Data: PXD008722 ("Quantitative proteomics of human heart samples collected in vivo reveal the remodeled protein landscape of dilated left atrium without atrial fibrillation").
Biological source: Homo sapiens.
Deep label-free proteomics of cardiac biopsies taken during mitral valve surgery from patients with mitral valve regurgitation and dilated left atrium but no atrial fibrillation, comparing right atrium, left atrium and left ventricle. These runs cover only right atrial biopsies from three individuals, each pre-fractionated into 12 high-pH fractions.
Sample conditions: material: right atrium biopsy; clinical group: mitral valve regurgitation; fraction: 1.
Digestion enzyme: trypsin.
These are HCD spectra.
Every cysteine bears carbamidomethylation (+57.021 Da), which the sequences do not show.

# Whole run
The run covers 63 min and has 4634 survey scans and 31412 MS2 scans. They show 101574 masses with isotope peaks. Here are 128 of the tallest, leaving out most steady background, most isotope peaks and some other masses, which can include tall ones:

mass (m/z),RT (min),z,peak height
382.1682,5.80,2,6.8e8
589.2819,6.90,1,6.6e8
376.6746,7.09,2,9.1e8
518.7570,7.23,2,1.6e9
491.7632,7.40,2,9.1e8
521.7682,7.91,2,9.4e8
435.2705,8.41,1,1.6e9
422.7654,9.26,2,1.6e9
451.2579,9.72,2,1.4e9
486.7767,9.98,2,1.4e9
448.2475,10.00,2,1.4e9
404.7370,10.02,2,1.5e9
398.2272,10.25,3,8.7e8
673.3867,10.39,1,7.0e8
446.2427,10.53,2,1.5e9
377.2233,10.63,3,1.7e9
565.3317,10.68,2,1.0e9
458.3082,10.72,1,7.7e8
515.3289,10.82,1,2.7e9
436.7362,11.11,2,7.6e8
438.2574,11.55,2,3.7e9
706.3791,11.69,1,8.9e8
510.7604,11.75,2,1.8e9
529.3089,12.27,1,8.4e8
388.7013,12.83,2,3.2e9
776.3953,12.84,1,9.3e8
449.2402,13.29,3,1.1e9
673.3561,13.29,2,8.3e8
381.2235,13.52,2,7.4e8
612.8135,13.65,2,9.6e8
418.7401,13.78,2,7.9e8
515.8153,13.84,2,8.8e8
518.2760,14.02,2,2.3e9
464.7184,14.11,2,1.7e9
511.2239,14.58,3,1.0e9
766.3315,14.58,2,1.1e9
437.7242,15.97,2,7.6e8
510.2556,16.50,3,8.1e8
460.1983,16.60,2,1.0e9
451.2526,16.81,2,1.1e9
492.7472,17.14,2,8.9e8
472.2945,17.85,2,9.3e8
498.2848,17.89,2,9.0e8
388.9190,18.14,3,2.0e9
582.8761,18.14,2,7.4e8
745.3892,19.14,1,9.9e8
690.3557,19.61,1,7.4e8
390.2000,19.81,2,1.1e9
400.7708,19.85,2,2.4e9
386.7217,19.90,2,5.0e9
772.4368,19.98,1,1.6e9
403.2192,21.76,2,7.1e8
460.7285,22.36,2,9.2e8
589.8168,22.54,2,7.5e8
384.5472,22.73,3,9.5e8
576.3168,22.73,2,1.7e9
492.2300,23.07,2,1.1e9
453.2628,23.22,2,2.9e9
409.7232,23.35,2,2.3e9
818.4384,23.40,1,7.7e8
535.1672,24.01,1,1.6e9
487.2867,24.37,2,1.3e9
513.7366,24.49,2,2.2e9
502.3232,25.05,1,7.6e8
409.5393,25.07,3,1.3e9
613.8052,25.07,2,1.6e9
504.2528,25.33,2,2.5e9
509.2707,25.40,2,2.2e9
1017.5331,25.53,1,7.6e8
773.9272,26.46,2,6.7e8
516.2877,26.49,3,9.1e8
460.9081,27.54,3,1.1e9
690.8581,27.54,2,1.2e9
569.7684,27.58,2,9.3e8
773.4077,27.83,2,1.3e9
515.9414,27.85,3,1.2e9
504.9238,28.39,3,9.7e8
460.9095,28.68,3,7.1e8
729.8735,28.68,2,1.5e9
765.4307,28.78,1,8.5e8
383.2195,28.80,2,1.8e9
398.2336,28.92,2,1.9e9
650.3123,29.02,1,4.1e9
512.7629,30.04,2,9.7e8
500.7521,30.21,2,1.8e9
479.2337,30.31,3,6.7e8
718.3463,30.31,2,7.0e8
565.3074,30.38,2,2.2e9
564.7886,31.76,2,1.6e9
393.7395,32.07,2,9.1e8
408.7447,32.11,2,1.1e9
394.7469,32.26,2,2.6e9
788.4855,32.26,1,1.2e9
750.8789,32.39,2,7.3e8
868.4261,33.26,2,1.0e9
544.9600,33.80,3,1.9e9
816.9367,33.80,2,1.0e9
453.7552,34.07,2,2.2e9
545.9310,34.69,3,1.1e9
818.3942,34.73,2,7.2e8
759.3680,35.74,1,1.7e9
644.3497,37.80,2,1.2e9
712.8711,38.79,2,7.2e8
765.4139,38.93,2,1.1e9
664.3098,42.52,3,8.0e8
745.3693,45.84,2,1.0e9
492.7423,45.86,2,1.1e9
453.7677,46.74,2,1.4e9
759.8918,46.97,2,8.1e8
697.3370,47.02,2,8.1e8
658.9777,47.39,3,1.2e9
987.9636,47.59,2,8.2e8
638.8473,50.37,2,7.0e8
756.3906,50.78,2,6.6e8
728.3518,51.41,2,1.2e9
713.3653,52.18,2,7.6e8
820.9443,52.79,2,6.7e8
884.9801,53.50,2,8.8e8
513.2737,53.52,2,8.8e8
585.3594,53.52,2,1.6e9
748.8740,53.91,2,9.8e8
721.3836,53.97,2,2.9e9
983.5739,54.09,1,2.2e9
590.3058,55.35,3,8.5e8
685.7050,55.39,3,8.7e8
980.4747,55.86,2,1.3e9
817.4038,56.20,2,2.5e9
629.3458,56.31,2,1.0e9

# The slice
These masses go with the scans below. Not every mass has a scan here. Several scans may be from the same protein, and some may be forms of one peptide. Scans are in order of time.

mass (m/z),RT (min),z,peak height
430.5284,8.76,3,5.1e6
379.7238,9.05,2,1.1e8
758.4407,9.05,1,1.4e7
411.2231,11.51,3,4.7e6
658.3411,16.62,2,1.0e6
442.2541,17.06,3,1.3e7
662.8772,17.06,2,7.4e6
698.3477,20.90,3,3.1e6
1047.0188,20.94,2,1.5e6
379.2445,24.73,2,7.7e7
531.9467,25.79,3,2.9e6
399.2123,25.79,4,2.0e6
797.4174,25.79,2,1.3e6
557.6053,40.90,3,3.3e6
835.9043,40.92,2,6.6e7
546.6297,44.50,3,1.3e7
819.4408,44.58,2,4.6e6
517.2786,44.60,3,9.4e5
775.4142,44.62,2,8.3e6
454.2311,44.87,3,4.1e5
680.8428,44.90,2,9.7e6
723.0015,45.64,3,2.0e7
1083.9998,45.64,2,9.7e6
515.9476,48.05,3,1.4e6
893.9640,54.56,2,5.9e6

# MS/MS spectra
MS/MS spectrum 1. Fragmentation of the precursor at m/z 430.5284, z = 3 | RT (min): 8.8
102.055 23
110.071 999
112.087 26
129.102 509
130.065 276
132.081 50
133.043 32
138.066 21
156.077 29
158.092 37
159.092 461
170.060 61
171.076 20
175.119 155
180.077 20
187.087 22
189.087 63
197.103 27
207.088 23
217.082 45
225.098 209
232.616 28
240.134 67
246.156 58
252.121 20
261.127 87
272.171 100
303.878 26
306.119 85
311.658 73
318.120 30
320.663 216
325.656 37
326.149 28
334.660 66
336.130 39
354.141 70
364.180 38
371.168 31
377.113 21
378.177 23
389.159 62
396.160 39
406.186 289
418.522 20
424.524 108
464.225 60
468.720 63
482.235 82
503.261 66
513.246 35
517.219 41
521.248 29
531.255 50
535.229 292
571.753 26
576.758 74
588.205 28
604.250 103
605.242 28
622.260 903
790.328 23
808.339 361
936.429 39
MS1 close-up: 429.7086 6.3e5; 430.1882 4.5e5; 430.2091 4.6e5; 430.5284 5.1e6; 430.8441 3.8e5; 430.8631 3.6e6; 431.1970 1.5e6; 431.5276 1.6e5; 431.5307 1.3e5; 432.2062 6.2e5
Fragment ions:
immonium E 102.055
immonium H 110.071
immonium R-NH3 112.087
immonium C(cam) 133.043
y1-NH3+ 158.092
immonium W 159.092
y1+ 175.119
int. SE-CO 189.087
a2+ 197.103
b2-H2O+ 207.088
int. SE 217.082
b2+ 225.098
b4-H2O++ 232.616
y2+ 246.156
b5-H2O++ 325.656
a3+ 326.149
b5++ 334.660
b3-H2O+ 336.130
b3+ 354.141
int. SEC 377.113
b6++ 378.177
y3-NH3+ 389.159
y6-NH3++ 396.160
y3+ 406.186
parent-H2O+++ 424.524
b4-H2O+ 464.225
y7++ 468.720
b4+ 482.235
y4-H2O+ 517.219
int. SEKW 531.255
y4+ 535.229
y9++ 576.758
y5-H2O+ 604.250
y5+ 622.260
y6-H2O+ 790.328
y6+ 808.339
y7+ 936.429
Candidate peptides:
#1 HSEKWSECAR - almost certain

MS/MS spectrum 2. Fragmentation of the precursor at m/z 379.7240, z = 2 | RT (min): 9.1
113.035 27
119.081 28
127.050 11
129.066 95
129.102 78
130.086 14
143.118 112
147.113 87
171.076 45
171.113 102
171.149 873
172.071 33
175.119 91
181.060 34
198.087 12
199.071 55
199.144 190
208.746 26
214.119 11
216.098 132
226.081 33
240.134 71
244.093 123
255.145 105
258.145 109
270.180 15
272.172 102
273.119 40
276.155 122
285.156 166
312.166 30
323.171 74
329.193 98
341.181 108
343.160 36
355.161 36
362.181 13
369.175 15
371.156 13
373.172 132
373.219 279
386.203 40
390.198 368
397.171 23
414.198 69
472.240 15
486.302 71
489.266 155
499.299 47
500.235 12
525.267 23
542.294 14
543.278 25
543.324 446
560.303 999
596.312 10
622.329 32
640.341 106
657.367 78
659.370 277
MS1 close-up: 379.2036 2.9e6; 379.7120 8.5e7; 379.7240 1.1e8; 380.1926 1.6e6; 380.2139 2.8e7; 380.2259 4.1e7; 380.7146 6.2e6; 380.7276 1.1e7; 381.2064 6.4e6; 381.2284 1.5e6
Fragment ions:
y1-H2O+ 129.102
y1-NH3+ 130.086
int. VA-CO 143.118
y1+ 147.113
int. VA 171.113
a2+ 171.149
b2+ 199.144
int. VN 214.119
int. NE-H2O 226.081
int. NE 244.093
y2-H2O+ 258.145
b3+ 270.180
y2+ 276.155
int. AVN 285.156
int. VNE 343.160
y3-NH3+ 373.172
y3+ 390.198
int. AVNE 414.198
y4-NH3+ 472.240
y4+ 489.266
y5-H2O+ 542.294
y5-NH3+ 543.278
y5+ 560.303
y6+ 659.370
Candidate peptides:
#1 VVAVNEK - almost certain
Probably mixed in: TNGITPR/2 at m/z 379.71, with y1+ 175.119, b2+ 216.098, y2+ 272.172, b3+ 273.119, y3+ 373.219, b4+ 386.203, y4+ 486.302, y5+ 543.324, y6+ 657.367

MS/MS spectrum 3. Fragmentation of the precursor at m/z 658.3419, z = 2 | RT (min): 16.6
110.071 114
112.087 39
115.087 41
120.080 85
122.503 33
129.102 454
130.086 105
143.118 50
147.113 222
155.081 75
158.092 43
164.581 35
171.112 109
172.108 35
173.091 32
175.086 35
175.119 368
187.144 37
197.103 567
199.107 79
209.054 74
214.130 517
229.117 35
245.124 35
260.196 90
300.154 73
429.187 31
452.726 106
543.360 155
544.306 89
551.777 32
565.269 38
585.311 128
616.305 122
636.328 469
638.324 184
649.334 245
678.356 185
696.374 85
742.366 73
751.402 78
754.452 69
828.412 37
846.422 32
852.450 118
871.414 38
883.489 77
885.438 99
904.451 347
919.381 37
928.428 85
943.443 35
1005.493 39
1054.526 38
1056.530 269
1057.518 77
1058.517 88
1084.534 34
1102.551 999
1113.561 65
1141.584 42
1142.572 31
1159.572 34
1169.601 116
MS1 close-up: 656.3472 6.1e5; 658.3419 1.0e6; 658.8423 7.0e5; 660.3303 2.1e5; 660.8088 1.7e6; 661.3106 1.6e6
Fragment ions:
immonium R-NH3 112.087
y1-NH3+ 158.092
int. PT-CO 171.112
y1+ 175.119
b2-NH3+ 197.103
int. PT 199.107
b2+ 214.130
y2-NH3+ 245.124
y7++ 452.726
y9++ 551.777
y4+ 565.269
b6+ 638.324
parent-H2O++ 649.334
y5+ 678.356
b7+ 751.402
b8+ 852.450
y7+ 904.451
y8+ 1005.493
b9+ 1054.526
y9-H2O+ 1084.534
y9+ 1102.551
Candidate peptides:
#1 GRPTPEITW[Oxidation]SR - highly likely

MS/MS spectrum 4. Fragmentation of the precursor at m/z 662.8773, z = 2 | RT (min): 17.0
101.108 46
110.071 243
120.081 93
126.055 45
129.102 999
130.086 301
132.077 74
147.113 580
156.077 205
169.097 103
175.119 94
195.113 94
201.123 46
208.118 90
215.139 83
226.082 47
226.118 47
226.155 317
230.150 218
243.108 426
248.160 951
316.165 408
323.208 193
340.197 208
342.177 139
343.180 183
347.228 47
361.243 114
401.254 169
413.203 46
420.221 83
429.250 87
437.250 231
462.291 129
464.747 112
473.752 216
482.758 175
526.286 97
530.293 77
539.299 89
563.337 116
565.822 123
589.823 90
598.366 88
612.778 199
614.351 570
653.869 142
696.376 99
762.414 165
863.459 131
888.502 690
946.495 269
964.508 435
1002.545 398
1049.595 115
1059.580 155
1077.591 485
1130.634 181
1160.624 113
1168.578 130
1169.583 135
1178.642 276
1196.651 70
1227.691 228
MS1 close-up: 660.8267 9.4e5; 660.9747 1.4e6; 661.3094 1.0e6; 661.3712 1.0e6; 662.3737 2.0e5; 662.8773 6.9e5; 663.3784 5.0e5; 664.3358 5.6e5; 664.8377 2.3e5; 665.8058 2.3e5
Fragment ions:
immonium K 101.108
y1-H2O+ 129.102
y1-NH3+ 130.086
y1+ 147.113
b2+ 195.113
int. VT 201.123
int. TI 215.139
int. PK 226.155
y2-H2O+ 230.150
y2+ 248.160
b3+ 323.208
int. PKN 340.197
y3+ 361.243
b4-NH3+ 420.221
b4+ 437.250
y4+ 462.291
b9-H2O++ 473.752
b9++ 482.758
b10-H2O++ 530.293
b10++ 539.299
y5+ 563.337
y10++ 565.822
b11++ 589.823
y11++ 614.351
parent-H2O++ 653.869
b7+ 762.414
b8+ 863.459
y8+ 888.502
b9-H2O+ 946.495
b9+ 964.508
y9+ 1002.545
a10+ 1049.595
b10-H2O+ 1059.580
b10+ 1077.591
y10+ 1130.634
b11-H2O+ 1160.624
b11+ 1178.642
y11+ 1227.691
Candidate peptides:
#1 PPKNPEVTTITK - almost certain

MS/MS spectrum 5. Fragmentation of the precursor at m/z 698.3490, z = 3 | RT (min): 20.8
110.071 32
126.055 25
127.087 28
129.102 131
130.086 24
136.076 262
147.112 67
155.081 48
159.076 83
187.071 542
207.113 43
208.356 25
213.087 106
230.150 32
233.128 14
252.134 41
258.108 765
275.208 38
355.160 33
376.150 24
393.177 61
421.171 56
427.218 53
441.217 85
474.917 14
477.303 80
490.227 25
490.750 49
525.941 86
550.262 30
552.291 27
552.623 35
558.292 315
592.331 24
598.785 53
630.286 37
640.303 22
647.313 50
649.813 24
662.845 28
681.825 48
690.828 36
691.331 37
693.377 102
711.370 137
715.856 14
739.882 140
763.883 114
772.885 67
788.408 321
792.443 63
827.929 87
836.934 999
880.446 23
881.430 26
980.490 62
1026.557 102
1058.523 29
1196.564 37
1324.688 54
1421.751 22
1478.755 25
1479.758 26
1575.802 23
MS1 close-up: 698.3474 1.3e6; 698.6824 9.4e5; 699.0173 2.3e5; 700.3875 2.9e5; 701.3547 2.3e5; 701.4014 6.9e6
Fragment ions:
immonium H 110.071
int. PG-CO 127.087
y1-H2O+ 129.102
y1-NH3+ 130.086
immonium Y 136.076
y1+ 147.112
int. PG 155.081
a2+ 159.076
b2+ 187.071
y4-H2O++ 230.150
int. PPG 252.134
b3+ 258.108
y2+ 275.208
a4+ 393.177
b4+ 421.171
y4+ 477.303
int. PHVTD 550.262
y5+ 592.331
y12++ 662.845
y6+ 693.377
y13++ 711.370
y14++ 739.882
y15++ 788.408
y7+ 792.443
y16-H2O++ 827.929
y16++ 836.934
y19-H2O++ 980.490
y9+ 1026.557
y12+ 1324.688
y14+ 1478.755
y14+ iso1 1479.758
y15+ 1575.802
Candidate peptides:
#1 DAAYPPGPPSNPHVTDTTKK - almost certain

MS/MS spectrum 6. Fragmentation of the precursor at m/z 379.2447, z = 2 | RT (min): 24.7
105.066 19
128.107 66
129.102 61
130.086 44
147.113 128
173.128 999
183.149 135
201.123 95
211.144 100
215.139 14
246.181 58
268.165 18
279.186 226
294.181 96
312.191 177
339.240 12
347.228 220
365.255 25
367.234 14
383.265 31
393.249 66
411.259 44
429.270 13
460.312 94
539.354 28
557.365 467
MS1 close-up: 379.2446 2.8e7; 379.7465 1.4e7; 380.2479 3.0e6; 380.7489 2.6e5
Fragment ions:
y1-H2O+ 129.102
y1-NH3+ 130.086
y1+ 147.113
a2+ 173.128
int. IP-CO 183.149
b2+ 201.123
int. IP 211.144
int. IT 215.139
y2+ 246.181
y5++ 279.186
int. PIT-H2O 294.181
int. PIT 312.191
y3+ 347.228
a4+ 383.265
b4-H2O+ 393.249
b4+ 411.259
y4+ 460.312
y5-H2O+ 539.354
y5+ 557.365
Candidate peptides:
#1 SIPITVK - more likely than not
#2 SLPITVK - less likely

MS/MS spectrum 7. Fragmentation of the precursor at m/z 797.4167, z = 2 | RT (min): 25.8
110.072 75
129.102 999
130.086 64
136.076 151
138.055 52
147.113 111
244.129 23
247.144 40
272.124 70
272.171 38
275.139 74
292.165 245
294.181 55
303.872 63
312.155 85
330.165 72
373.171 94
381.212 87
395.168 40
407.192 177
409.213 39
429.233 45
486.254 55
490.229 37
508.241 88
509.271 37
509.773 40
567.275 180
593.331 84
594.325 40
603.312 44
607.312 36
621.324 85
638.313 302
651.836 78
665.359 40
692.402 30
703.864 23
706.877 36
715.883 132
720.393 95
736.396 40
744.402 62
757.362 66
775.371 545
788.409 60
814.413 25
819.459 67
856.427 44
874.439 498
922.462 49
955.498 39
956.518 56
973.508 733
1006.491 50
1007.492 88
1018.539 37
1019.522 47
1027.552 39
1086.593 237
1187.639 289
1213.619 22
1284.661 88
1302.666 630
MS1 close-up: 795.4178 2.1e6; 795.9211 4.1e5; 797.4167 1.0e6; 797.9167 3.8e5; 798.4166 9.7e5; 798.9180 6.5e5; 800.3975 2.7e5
Fragment ions:
immonium H 110.072
y1-H2O+ 129.102
y1-NH3+ 130.086
immonium Y 136.076
y1+ 147.113
int. KD 244.129
b2-NH3+ 275.139
b2+ 292.165
y2+ 294.181
int. DTI-H2O 312.155
int. DTI 330.165
y3+ 381.212
int. HAGE 395.168
b3+ 407.192
int. DTIV 429.233
b4-H2O+ 490.229
b4+ 508.241
y5+ 567.275
a5+ 593.331
y11++ 594.325
b5-H2O+ 603.312
b11++ 607.312
b5+ 621.324
y6+ 638.313
y12++ 651.836
y13-H2O++ 706.877
y13++ 715.883
b6+ 720.393
y7-H2O+ 757.362
y7+ 775.371
parent-H2O++ 788.409
b7+ 819.459
y8-H2O+ 856.427
y8+ 874.439
y9-H2O+ 955.498
b8+ 956.518
y9+ 973.508
b9+ 1027.552
y10+ 1086.593
y11+ 1187.639
b11+ 1213.619
y12-H2O+ 1284.661
y12+ 1302.666
Candidate peptides:
#1 YKDTIVVHAGESFK - almost certain

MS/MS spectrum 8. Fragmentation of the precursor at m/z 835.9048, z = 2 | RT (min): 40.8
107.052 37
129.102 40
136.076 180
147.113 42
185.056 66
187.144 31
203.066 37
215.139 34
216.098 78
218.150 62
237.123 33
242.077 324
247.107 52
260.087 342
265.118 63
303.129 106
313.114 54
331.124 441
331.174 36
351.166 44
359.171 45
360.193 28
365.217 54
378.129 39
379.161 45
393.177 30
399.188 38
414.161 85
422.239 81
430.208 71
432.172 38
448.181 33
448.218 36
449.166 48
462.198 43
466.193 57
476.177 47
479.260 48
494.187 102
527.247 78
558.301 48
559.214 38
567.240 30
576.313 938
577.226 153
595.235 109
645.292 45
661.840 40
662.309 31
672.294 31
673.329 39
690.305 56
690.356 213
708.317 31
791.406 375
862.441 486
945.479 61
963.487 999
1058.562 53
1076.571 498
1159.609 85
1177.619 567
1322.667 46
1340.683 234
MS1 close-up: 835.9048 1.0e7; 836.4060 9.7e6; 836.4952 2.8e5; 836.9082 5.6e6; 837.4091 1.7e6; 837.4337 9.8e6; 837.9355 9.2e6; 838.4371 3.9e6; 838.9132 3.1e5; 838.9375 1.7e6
Fragment ions:
y1-H2O+ 129.102
immonium Y 136.076
y1+ 147.113
b2-H2O+ 185.056
int. TL-CO 187.144
b2+ 203.066
int. TL 215.139
int. TN 216.098
y2+ 218.150
int. YT-CO 237.123
b3-H2O+ 242.077
int. YT-H2O 247.107
b3+ 260.087
int. YT 265.118
a4+ 303.129
b4-H2O+ 313.114
b4+ 331.124
int. PGGF 359.171
y3+ 365.217
int. SGAY 379.161
int. GAYT 393.177
y4+ 422.239
int. PGGFA 430.208
a5+ 466.193
b5-H2O+ 476.177
y5+ 479.260
b5+ 494.187
a6+ 567.240
y6+ 576.313
b6-H2O+ 577.226
b6+ 595.235
y13-H2O++ 661.840
y7-NH3+ 673.329
b7-H2O+ 690.305
y7+ 690.356
b7+ 708.317
y8+ 791.406
y9+ 862.441
y10-H2O+ 945.479
y10+ 963.487
y11-H2O+ 1058.562
y11+ 1076.571
y12-H2O+ 1159.609
y12+ 1177.619
y13-H2O+ 1322.667
y13+ 1340.683
Candidate peptides:
#1 DSGAYTLTATNPGGFAK - almost certain

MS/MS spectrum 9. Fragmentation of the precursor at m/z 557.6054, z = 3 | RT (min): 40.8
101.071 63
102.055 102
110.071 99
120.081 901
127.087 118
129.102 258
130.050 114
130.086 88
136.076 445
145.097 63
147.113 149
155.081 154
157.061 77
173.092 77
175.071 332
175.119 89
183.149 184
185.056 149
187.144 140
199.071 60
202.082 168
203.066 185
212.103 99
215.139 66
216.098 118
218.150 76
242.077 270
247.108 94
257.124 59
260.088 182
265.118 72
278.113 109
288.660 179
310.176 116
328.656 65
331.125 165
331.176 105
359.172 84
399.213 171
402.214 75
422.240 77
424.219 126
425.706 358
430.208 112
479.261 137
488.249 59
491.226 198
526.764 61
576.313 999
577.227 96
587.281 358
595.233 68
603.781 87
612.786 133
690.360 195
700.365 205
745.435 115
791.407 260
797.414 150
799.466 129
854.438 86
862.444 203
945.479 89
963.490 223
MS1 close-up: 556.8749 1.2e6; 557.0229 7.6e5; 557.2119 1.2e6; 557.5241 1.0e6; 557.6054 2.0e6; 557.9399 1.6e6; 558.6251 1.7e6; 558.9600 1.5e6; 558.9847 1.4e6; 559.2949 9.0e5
Same neutral mass as scan 8, in a different charge state and at about the same time. The peaks in common include scan 8's y2+, y4+, y5+, y6+, y7+, y8+, y9+ and y10+.
Fragment ions:
immonium F 120.081
int. PG-CO 127.087
y1-H2O+ 129.102
y1-NH3+ 130.086
immonium Y 136.076
int. TA-CO 145.097
y1+ 147.113
int. PG 155.081
int. TA 173.092
a2+ 175.071
b2-H2O+ 185.056
int. TL-CO 187.144
b2+ 203.066
int. NP 212.103
int. TL 215.139
int. TN 216.098
y2+ 218.150
b3-H2O+ 242.077
int. YT-H2O 247.108
b3+ 260.088
int. YT 265.118
y6++ 288.660
b4+ 331.125
int. PGGF 359.172
y4+ 422.240
int. PGGFA 430.208
y5+ 479.261
y6+ 576.313
b6-H2O+ 577.227
b6+ 595.233
y7+ 690.360
y8+ 791.407
y9+ 862.444
y10-H2O+ 945.479
y10+ 963.490
Candidate peptides:
#1 DSGAYTLTATNPGGFAK - almost certain

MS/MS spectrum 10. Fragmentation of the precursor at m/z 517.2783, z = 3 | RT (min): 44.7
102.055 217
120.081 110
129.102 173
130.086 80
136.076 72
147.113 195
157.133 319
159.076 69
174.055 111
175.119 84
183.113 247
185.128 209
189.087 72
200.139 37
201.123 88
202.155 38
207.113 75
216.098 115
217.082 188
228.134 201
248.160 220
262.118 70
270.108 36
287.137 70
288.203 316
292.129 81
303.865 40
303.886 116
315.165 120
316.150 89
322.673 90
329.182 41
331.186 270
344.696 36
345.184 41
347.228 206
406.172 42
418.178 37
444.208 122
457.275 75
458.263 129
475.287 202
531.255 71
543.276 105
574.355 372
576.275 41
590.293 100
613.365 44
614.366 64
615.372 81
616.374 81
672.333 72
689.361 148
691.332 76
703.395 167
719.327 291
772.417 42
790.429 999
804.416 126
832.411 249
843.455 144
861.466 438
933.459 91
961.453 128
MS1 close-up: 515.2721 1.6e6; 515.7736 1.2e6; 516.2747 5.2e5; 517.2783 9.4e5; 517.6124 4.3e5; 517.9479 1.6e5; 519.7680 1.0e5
Fragment ions:
immonium E 102.055
y1-H2O+ 129.102
y1-NH3+ 130.086
y1+ 147.113
a2+ 157.133
int. AS 159.076
int. VT-H2O 183.113
b2+ 185.128
int. SE-CO 189.087
int. VQ-CO 200.139
int. VT 201.123
int. TN 216.098
int. SE 217.082
int. VQ 228.134
y2+ 248.160
int. AW[Trp->Kynurenin] 262.118
int. W[Trp->Kynurenin]T 292.129
int. TNV 315.165
int. SEV 316.150
int. QVT 329.182
y3+ 347.228
int. W[Trp->Kynurenin]TN 406.172
int. SEVQ 444.208
y4-H2O+ 457.275
y4-NH3+ 458.263
y4+ 475.287
y5+ 574.355
b5+ 590.293
b6-NH3+ 672.333
b6+ 689.361
y6+ 703.395
y7-H2O+ 772.417
y7+ 790.429
y8-H2O+ 843.455
y8+ 861.466
Candidate peptides:
#1 LAW[Trp->Kynurenin]TNVASEVQVTK - highly likely

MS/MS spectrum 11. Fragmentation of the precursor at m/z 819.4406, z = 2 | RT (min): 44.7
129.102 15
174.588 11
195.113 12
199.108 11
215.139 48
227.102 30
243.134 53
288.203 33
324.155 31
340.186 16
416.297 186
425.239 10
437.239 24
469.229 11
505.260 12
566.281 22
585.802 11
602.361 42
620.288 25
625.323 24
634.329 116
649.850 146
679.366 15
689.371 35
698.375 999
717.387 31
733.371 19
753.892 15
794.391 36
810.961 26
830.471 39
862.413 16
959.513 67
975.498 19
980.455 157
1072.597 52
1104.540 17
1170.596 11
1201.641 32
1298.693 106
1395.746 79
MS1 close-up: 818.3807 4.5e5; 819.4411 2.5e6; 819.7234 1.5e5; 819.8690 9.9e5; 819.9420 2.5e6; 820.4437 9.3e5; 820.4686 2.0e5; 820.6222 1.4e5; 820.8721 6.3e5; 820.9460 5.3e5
Fragment ions:
y1-H2O+ 129.102
int. PP 195.113
int. EP-CO 199.108
a2+ 215.139
int. EP 227.102
b2+ 243.134
int. EPP 324.155
b3+ 340.186
y3+ 416.297
b4+ 437.239
int. PEIE 469.229
b5+ 566.281
y5+ 602.361
y11++ 649.850
b6+ 679.366
y12-H2O++ 689.371
y12++ 698.375
y6+ 717.387
y13-H2O++ 753.892
y7+ 830.471
y8+ 959.513
y9+ 1072.597
y10+ 1201.641
y11+ 1298.693
y12+ 1395.746
Candidate peptides:
#1 IEPPEIELDADLRK - almost certain

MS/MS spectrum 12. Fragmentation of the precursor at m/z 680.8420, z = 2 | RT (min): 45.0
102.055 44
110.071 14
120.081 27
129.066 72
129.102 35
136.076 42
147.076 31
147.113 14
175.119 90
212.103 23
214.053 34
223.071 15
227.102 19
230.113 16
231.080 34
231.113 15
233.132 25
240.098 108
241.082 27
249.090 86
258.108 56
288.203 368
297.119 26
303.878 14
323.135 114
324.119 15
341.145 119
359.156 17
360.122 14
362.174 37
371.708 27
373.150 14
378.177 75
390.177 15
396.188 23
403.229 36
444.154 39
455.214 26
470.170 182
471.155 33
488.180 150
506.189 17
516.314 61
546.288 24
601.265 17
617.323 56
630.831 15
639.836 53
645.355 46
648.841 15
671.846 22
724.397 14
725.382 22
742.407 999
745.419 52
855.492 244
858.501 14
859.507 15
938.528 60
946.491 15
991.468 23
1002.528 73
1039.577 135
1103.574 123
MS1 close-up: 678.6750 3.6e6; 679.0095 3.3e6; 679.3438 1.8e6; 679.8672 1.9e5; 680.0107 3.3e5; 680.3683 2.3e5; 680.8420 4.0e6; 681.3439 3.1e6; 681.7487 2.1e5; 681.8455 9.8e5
Fragment ions:
a1+ 102.055
y1+ 175.119
int. PE 227.102
a2+ 230.113
int. TM[Oxidation]-H2O 231.080
b2-H2O+ 240.098
b2-NH3+ 241.082
int. TM[Oxidation] 249.090
b2+ 258.108
y2+ 288.203
b3-H2O+ 341.145
b3+ 359.156
int. TM[Oxidation]L 362.174
y6++ 371.708
y3+ 403.229
int. PELD 455.214
b4-H2O+ 488.180
b4+ 506.189
y4+ 516.314
b5-H2O+ 601.265
y5+ 645.355
parent-CH4SO++ 648.841
y6-H2O+ 724.397
y6-NH3+ 725.382
y6+ 742.407
y7+ 855.492
y8-CH4SO+ 938.528
y8+ 1002.528
y9-CH4SO+ 1039.577
y9+ 1103.574
Candidate peptides:
#1 EQTM[Oxidation]LPELDLR - almost certain

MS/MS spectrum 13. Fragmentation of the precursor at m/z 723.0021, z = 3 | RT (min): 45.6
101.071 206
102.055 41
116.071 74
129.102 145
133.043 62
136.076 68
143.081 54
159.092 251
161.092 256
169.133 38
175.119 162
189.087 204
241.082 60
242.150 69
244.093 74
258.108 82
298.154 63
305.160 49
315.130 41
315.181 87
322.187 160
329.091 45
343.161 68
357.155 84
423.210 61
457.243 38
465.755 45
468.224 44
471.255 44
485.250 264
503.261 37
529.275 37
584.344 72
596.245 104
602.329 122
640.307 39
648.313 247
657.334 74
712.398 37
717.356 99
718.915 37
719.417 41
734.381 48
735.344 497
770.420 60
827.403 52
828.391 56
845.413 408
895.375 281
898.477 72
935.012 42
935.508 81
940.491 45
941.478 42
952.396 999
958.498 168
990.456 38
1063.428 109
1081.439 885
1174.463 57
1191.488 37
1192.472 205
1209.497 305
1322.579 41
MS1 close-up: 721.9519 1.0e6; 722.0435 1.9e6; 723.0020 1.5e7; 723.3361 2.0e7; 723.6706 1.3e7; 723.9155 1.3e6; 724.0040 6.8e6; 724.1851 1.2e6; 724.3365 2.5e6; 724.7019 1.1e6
Fragment ions:
immonium Q 101.071
immonium E 102.055
immonium C(cam) 133.043
immonium Y 136.076
immonium W 159.092
a2+ 161.092
y1+ 175.119
b2+ 189.087
int. QL 242.150
int. DQ 244.093
int. QE 258.108
y2-NH3+ 305.160
int. QEG 315.130
int. WK 315.181
y2+ 322.187
int. VDQ 343.161
b3-H2O+ 357.155
b7++ 423.210
y3-NH3+ 468.224
int. KVDQ 471.255
y3+ 485.250
b4+ 503.261
int. WKVD 529.275
y9-H2O++ 596.245
b5+ 602.329
y4+ 648.313
b6+ 717.356
y5+ 735.344
b7-H2O+ 827.403
b7-NH3+ 828.391
b7+ 845.413
y6+ 895.375
b8-H2O+ 940.491
b8-NH3+ 941.478
y7+ 952.396
b8+ 958.498
y8-H2O+ 1063.428
y8+ 1081.439
y9-H2O+ 1191.488
y9-NH3+ 1192.472
y9+ 1209.497
y10+ 1322.579
Candidate peptides:
#1 TSWKVDQLQEGCSYYFR - almost certain

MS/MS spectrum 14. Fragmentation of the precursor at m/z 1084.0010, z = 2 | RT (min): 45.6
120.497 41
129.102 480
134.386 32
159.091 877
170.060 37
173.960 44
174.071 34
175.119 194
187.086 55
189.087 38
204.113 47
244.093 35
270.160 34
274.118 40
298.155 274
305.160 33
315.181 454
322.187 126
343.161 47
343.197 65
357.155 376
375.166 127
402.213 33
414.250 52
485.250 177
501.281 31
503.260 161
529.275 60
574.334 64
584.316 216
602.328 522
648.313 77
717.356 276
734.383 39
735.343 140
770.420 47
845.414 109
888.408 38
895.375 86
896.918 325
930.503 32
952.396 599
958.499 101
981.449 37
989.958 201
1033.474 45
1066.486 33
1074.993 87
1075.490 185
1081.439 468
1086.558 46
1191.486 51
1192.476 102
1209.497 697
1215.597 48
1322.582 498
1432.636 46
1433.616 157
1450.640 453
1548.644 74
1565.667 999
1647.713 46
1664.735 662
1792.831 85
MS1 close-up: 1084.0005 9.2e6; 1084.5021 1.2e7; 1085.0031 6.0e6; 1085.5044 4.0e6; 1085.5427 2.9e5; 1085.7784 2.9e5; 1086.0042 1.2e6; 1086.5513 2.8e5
The same neutral mass as scan 13, in a different charge state and at about the same time. The peaks in common include that scan's y3+, y4+, y5+, y6+, y7+, y8+, y9+ and y10+.
Fragment ions:
immonium W 159.091
y1+ 175.119
b2+ 189.087
int. DQ 244.093
int. SW 274.118
y2-NH3+ 305.160
int. WK 315.181
y2+ 322.187
int. VDQ 343.161
int. KVD 343.197
b3-H2O+ 357.155
b3+ 375.166
int. SWK 402.213
int. WKV 414.250
y3+ 485.250
int. SWKV 501.281
b4+ 503.260
int. WKVD 529.275
a5+ 574.334
b5-H2O+ 584.316
b5+ 602.328
y4+ 648.313
b6+ 717.356
y5+ 735.343
b7+ 845.414
y14-NH3++ 888.408
y6+ 895.375
y14++ 896.918
a8+ 930.503
y7+ 952.396
b8+ 958.499
y15-NH3++ 981.449
y15++ 989.958
y16++ 1033.474
parent-H2O++ 1074.993
parent-NH3++ 1075.490
y8+ 1081.439
b9+ 1086.558
y9-H2O+ 1191.486
y9-NH3+ 1192.476
y9+ 1209.497
b10+ 1215.597
y10+ 1322.582
y11-NH3+ 1433.616
y11+ 1450.640
y12-NH3+ 1548.644
y12+ 1565.667
y13-NH3+ 1647.713
y13+ 1664.735
y14+ 1792.831
Candidate peptides:
#1 TSWKVDQLQEGCSYYFR - almost certain

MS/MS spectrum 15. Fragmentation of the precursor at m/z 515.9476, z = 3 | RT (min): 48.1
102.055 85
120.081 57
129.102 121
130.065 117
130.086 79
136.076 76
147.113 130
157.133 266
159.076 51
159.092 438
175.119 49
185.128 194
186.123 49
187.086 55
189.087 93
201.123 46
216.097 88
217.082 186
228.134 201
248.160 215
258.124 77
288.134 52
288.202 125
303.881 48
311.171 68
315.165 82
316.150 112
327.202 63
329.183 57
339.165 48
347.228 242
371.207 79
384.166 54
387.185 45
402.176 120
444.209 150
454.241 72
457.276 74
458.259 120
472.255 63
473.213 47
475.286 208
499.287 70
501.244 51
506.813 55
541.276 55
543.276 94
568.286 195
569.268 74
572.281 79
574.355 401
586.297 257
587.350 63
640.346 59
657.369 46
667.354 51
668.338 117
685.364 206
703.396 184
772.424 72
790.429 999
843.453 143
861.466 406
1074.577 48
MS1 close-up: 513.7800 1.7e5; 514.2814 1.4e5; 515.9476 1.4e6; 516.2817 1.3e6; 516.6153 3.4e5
Compared with scan 10, the neutral mass is about 3.99 Da lighter. The peaks in common include that scan's y1+, y2+, y3+, y4+, y5+, y6+, y7+ and y8+. Moved by the same mass: that scan's b5+ to 586.297, b6+ to 685.364.
Fragment ions:
immonium E 102.055
y1-H2O+ 129.102
y1-NH3+ 130.086
y1+ 147.113
a2+ 157.133
int. AS 159.076
immonium W 159.092
b2+ 185.128
int. SE-CO 189.087
int. VT 201.123
int. TN 216.097
int. SE 217.082
int. VQ 228.134
y2+ 248.160
int. AW 258.124
int. WT 288.134
int. QVT-H2O 311.171
int. TNV 315.165
int. SEV 316.150
int. VQV 327.202
int. QVT 329.183
y3+ 347.228
b3+ 371.207
int. WTN-H2O 384.166
int. VASE 387.185
int. WTN 402.176
int. SEVQ 444.209
b4-H2O+ 454.241
y4-H2O+ 457.276
y4-NH3+ 458.259
b4+ 472.255
int. AWTN 473.213
y4+ 475.286
int. WTNV 501.244
b5-H2O+ 568.286
b5-NH3+ 569.268
y5+ 574.355
b5+ 586.297
a6+ 657.369
b6-H2O+ 667.354
b6-NH3+ 668.338
b6+ 685.364
y6+ 703.396
y7-H2O+ 772.424
y7+ 790.429
y8+ 861.466
y10+ 1074.577
Candidate peptides:
#1 LAWTNVASEVQVTK - almost certain

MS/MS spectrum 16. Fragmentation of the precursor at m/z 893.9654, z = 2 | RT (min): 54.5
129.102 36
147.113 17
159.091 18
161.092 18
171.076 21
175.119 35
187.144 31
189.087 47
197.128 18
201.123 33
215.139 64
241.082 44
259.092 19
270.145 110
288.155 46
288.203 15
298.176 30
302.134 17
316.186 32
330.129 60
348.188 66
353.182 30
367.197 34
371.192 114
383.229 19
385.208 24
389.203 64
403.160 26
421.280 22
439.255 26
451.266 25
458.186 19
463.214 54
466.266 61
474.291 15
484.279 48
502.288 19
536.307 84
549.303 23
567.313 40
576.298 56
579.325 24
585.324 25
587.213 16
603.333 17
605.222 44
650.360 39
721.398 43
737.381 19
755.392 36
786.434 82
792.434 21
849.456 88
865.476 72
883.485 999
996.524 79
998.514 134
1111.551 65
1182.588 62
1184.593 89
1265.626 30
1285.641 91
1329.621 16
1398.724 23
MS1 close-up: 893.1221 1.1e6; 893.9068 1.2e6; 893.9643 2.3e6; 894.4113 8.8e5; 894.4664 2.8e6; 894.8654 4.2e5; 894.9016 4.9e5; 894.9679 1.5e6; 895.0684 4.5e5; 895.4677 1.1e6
Fragment ions:
y1-H2O+ 129.102
y1+ 147.113
immonium W 159.091
a2+ 161.092
b2-H2O+ 171.076
int. TL-CO 187.144
b2+ 189.087
int. TL-H2O 197.128
int. VT 201.123
int. TL 215.139
b3-H2O+ 270.145
b3+ 288.155
int. TLT-H2O 298.176
int. TLT 316.186
y4+ 348.188
b4-H2O+ 371.192
y8-NH3++ 385.208
b4+ 389.203
int. TWD 403.160
int. PPLL 421.280
int. PLLD 439.255
y5+ 463.214
a5+ 474.291
b5-H2O+ 484.279
b5+ 502.288
int. PPLLD 536.307
y6+ 576.298
b6-H2O+ 585.324
b6+ 603.333
y8+ 786.434
y9-H2O+ 865.476
y9+ 883.485
y10+ 998.514
y11+ 1184.593
y12+ 1285.641
y13+ 1398.724
Candidate peptides:
#1 TSVTLTWDPPLLDGGSK - almost certain

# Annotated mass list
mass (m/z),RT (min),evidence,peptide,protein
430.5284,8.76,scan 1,HSEKWSECAR,TTN
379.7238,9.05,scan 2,VVAVNEK,TTN
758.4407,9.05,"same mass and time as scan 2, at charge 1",VVAVNEK,TTN
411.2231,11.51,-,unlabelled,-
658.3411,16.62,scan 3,GRPTPEITW[Oxidation]SR,TTN
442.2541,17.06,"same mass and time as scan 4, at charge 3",PPKNPEVTTITK,TTN
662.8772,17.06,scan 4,PPKNPEVTTITK,TTN
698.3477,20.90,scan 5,DAAYPPGPPSNPHVTDTTKK,TTN
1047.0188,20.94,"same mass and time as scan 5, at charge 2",DAAYPPGPPSNPHVTDTTKK,TTN
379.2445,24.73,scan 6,SIPITVK (I or L uncertain),TTN (or a close relative)
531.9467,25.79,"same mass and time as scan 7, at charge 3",YKDTIVVHAGESFK,TTN
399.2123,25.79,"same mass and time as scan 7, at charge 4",YKDTIVVHAGESFK,TTN
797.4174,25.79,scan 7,YKDTIVVHAGESFK,TTN
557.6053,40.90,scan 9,DSGAYTLTATNPGGFAK,TTN
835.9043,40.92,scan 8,DSGAYTLTATNPGGFAK,TTN
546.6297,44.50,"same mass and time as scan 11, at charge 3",IEPPEIELDADLRK,TTN
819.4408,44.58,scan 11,IEPPEIELDADLRK,TTN
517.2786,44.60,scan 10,LAW[Trp->Kynurenin]TNVASEVQVTK,TTN
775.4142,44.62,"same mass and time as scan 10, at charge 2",LAW[Trp->Kynurenin]TNVASEVQVTK,TTN
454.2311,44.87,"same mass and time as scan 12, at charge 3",EQTM[Oxidation]LPELDLR,TTN
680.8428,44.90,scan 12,EQTM[Oxidation]LPELDLR,TTN
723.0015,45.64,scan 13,TSWKVDQLQEGCSYYFR,TTN
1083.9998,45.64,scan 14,TSWKVDQLQEGCSYYFR,TTN
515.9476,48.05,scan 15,LAWTNVASEVQVTK,TTN
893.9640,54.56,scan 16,TSVTLTWDPPLLDGGSK,TTN

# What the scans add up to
- Scans 1, 2, 3, 4, 5, 6, 7, 8, 9, 10, 11, 12, 13, 14, 15 and 16: 13 peptides of Titin (TTN, Q8WZ42). These scans cover residues 21595-21614, 21985-21995, 22455-22471, 22527-22540, 22584-22595, 22893-22909, 22935-22951, 23476-23489, 24100-24109, 24130-24136, 24977-24987, 25718-25724 and 26029-26042 of its 34350 residues. 1 of the peptides could also come from a close relative.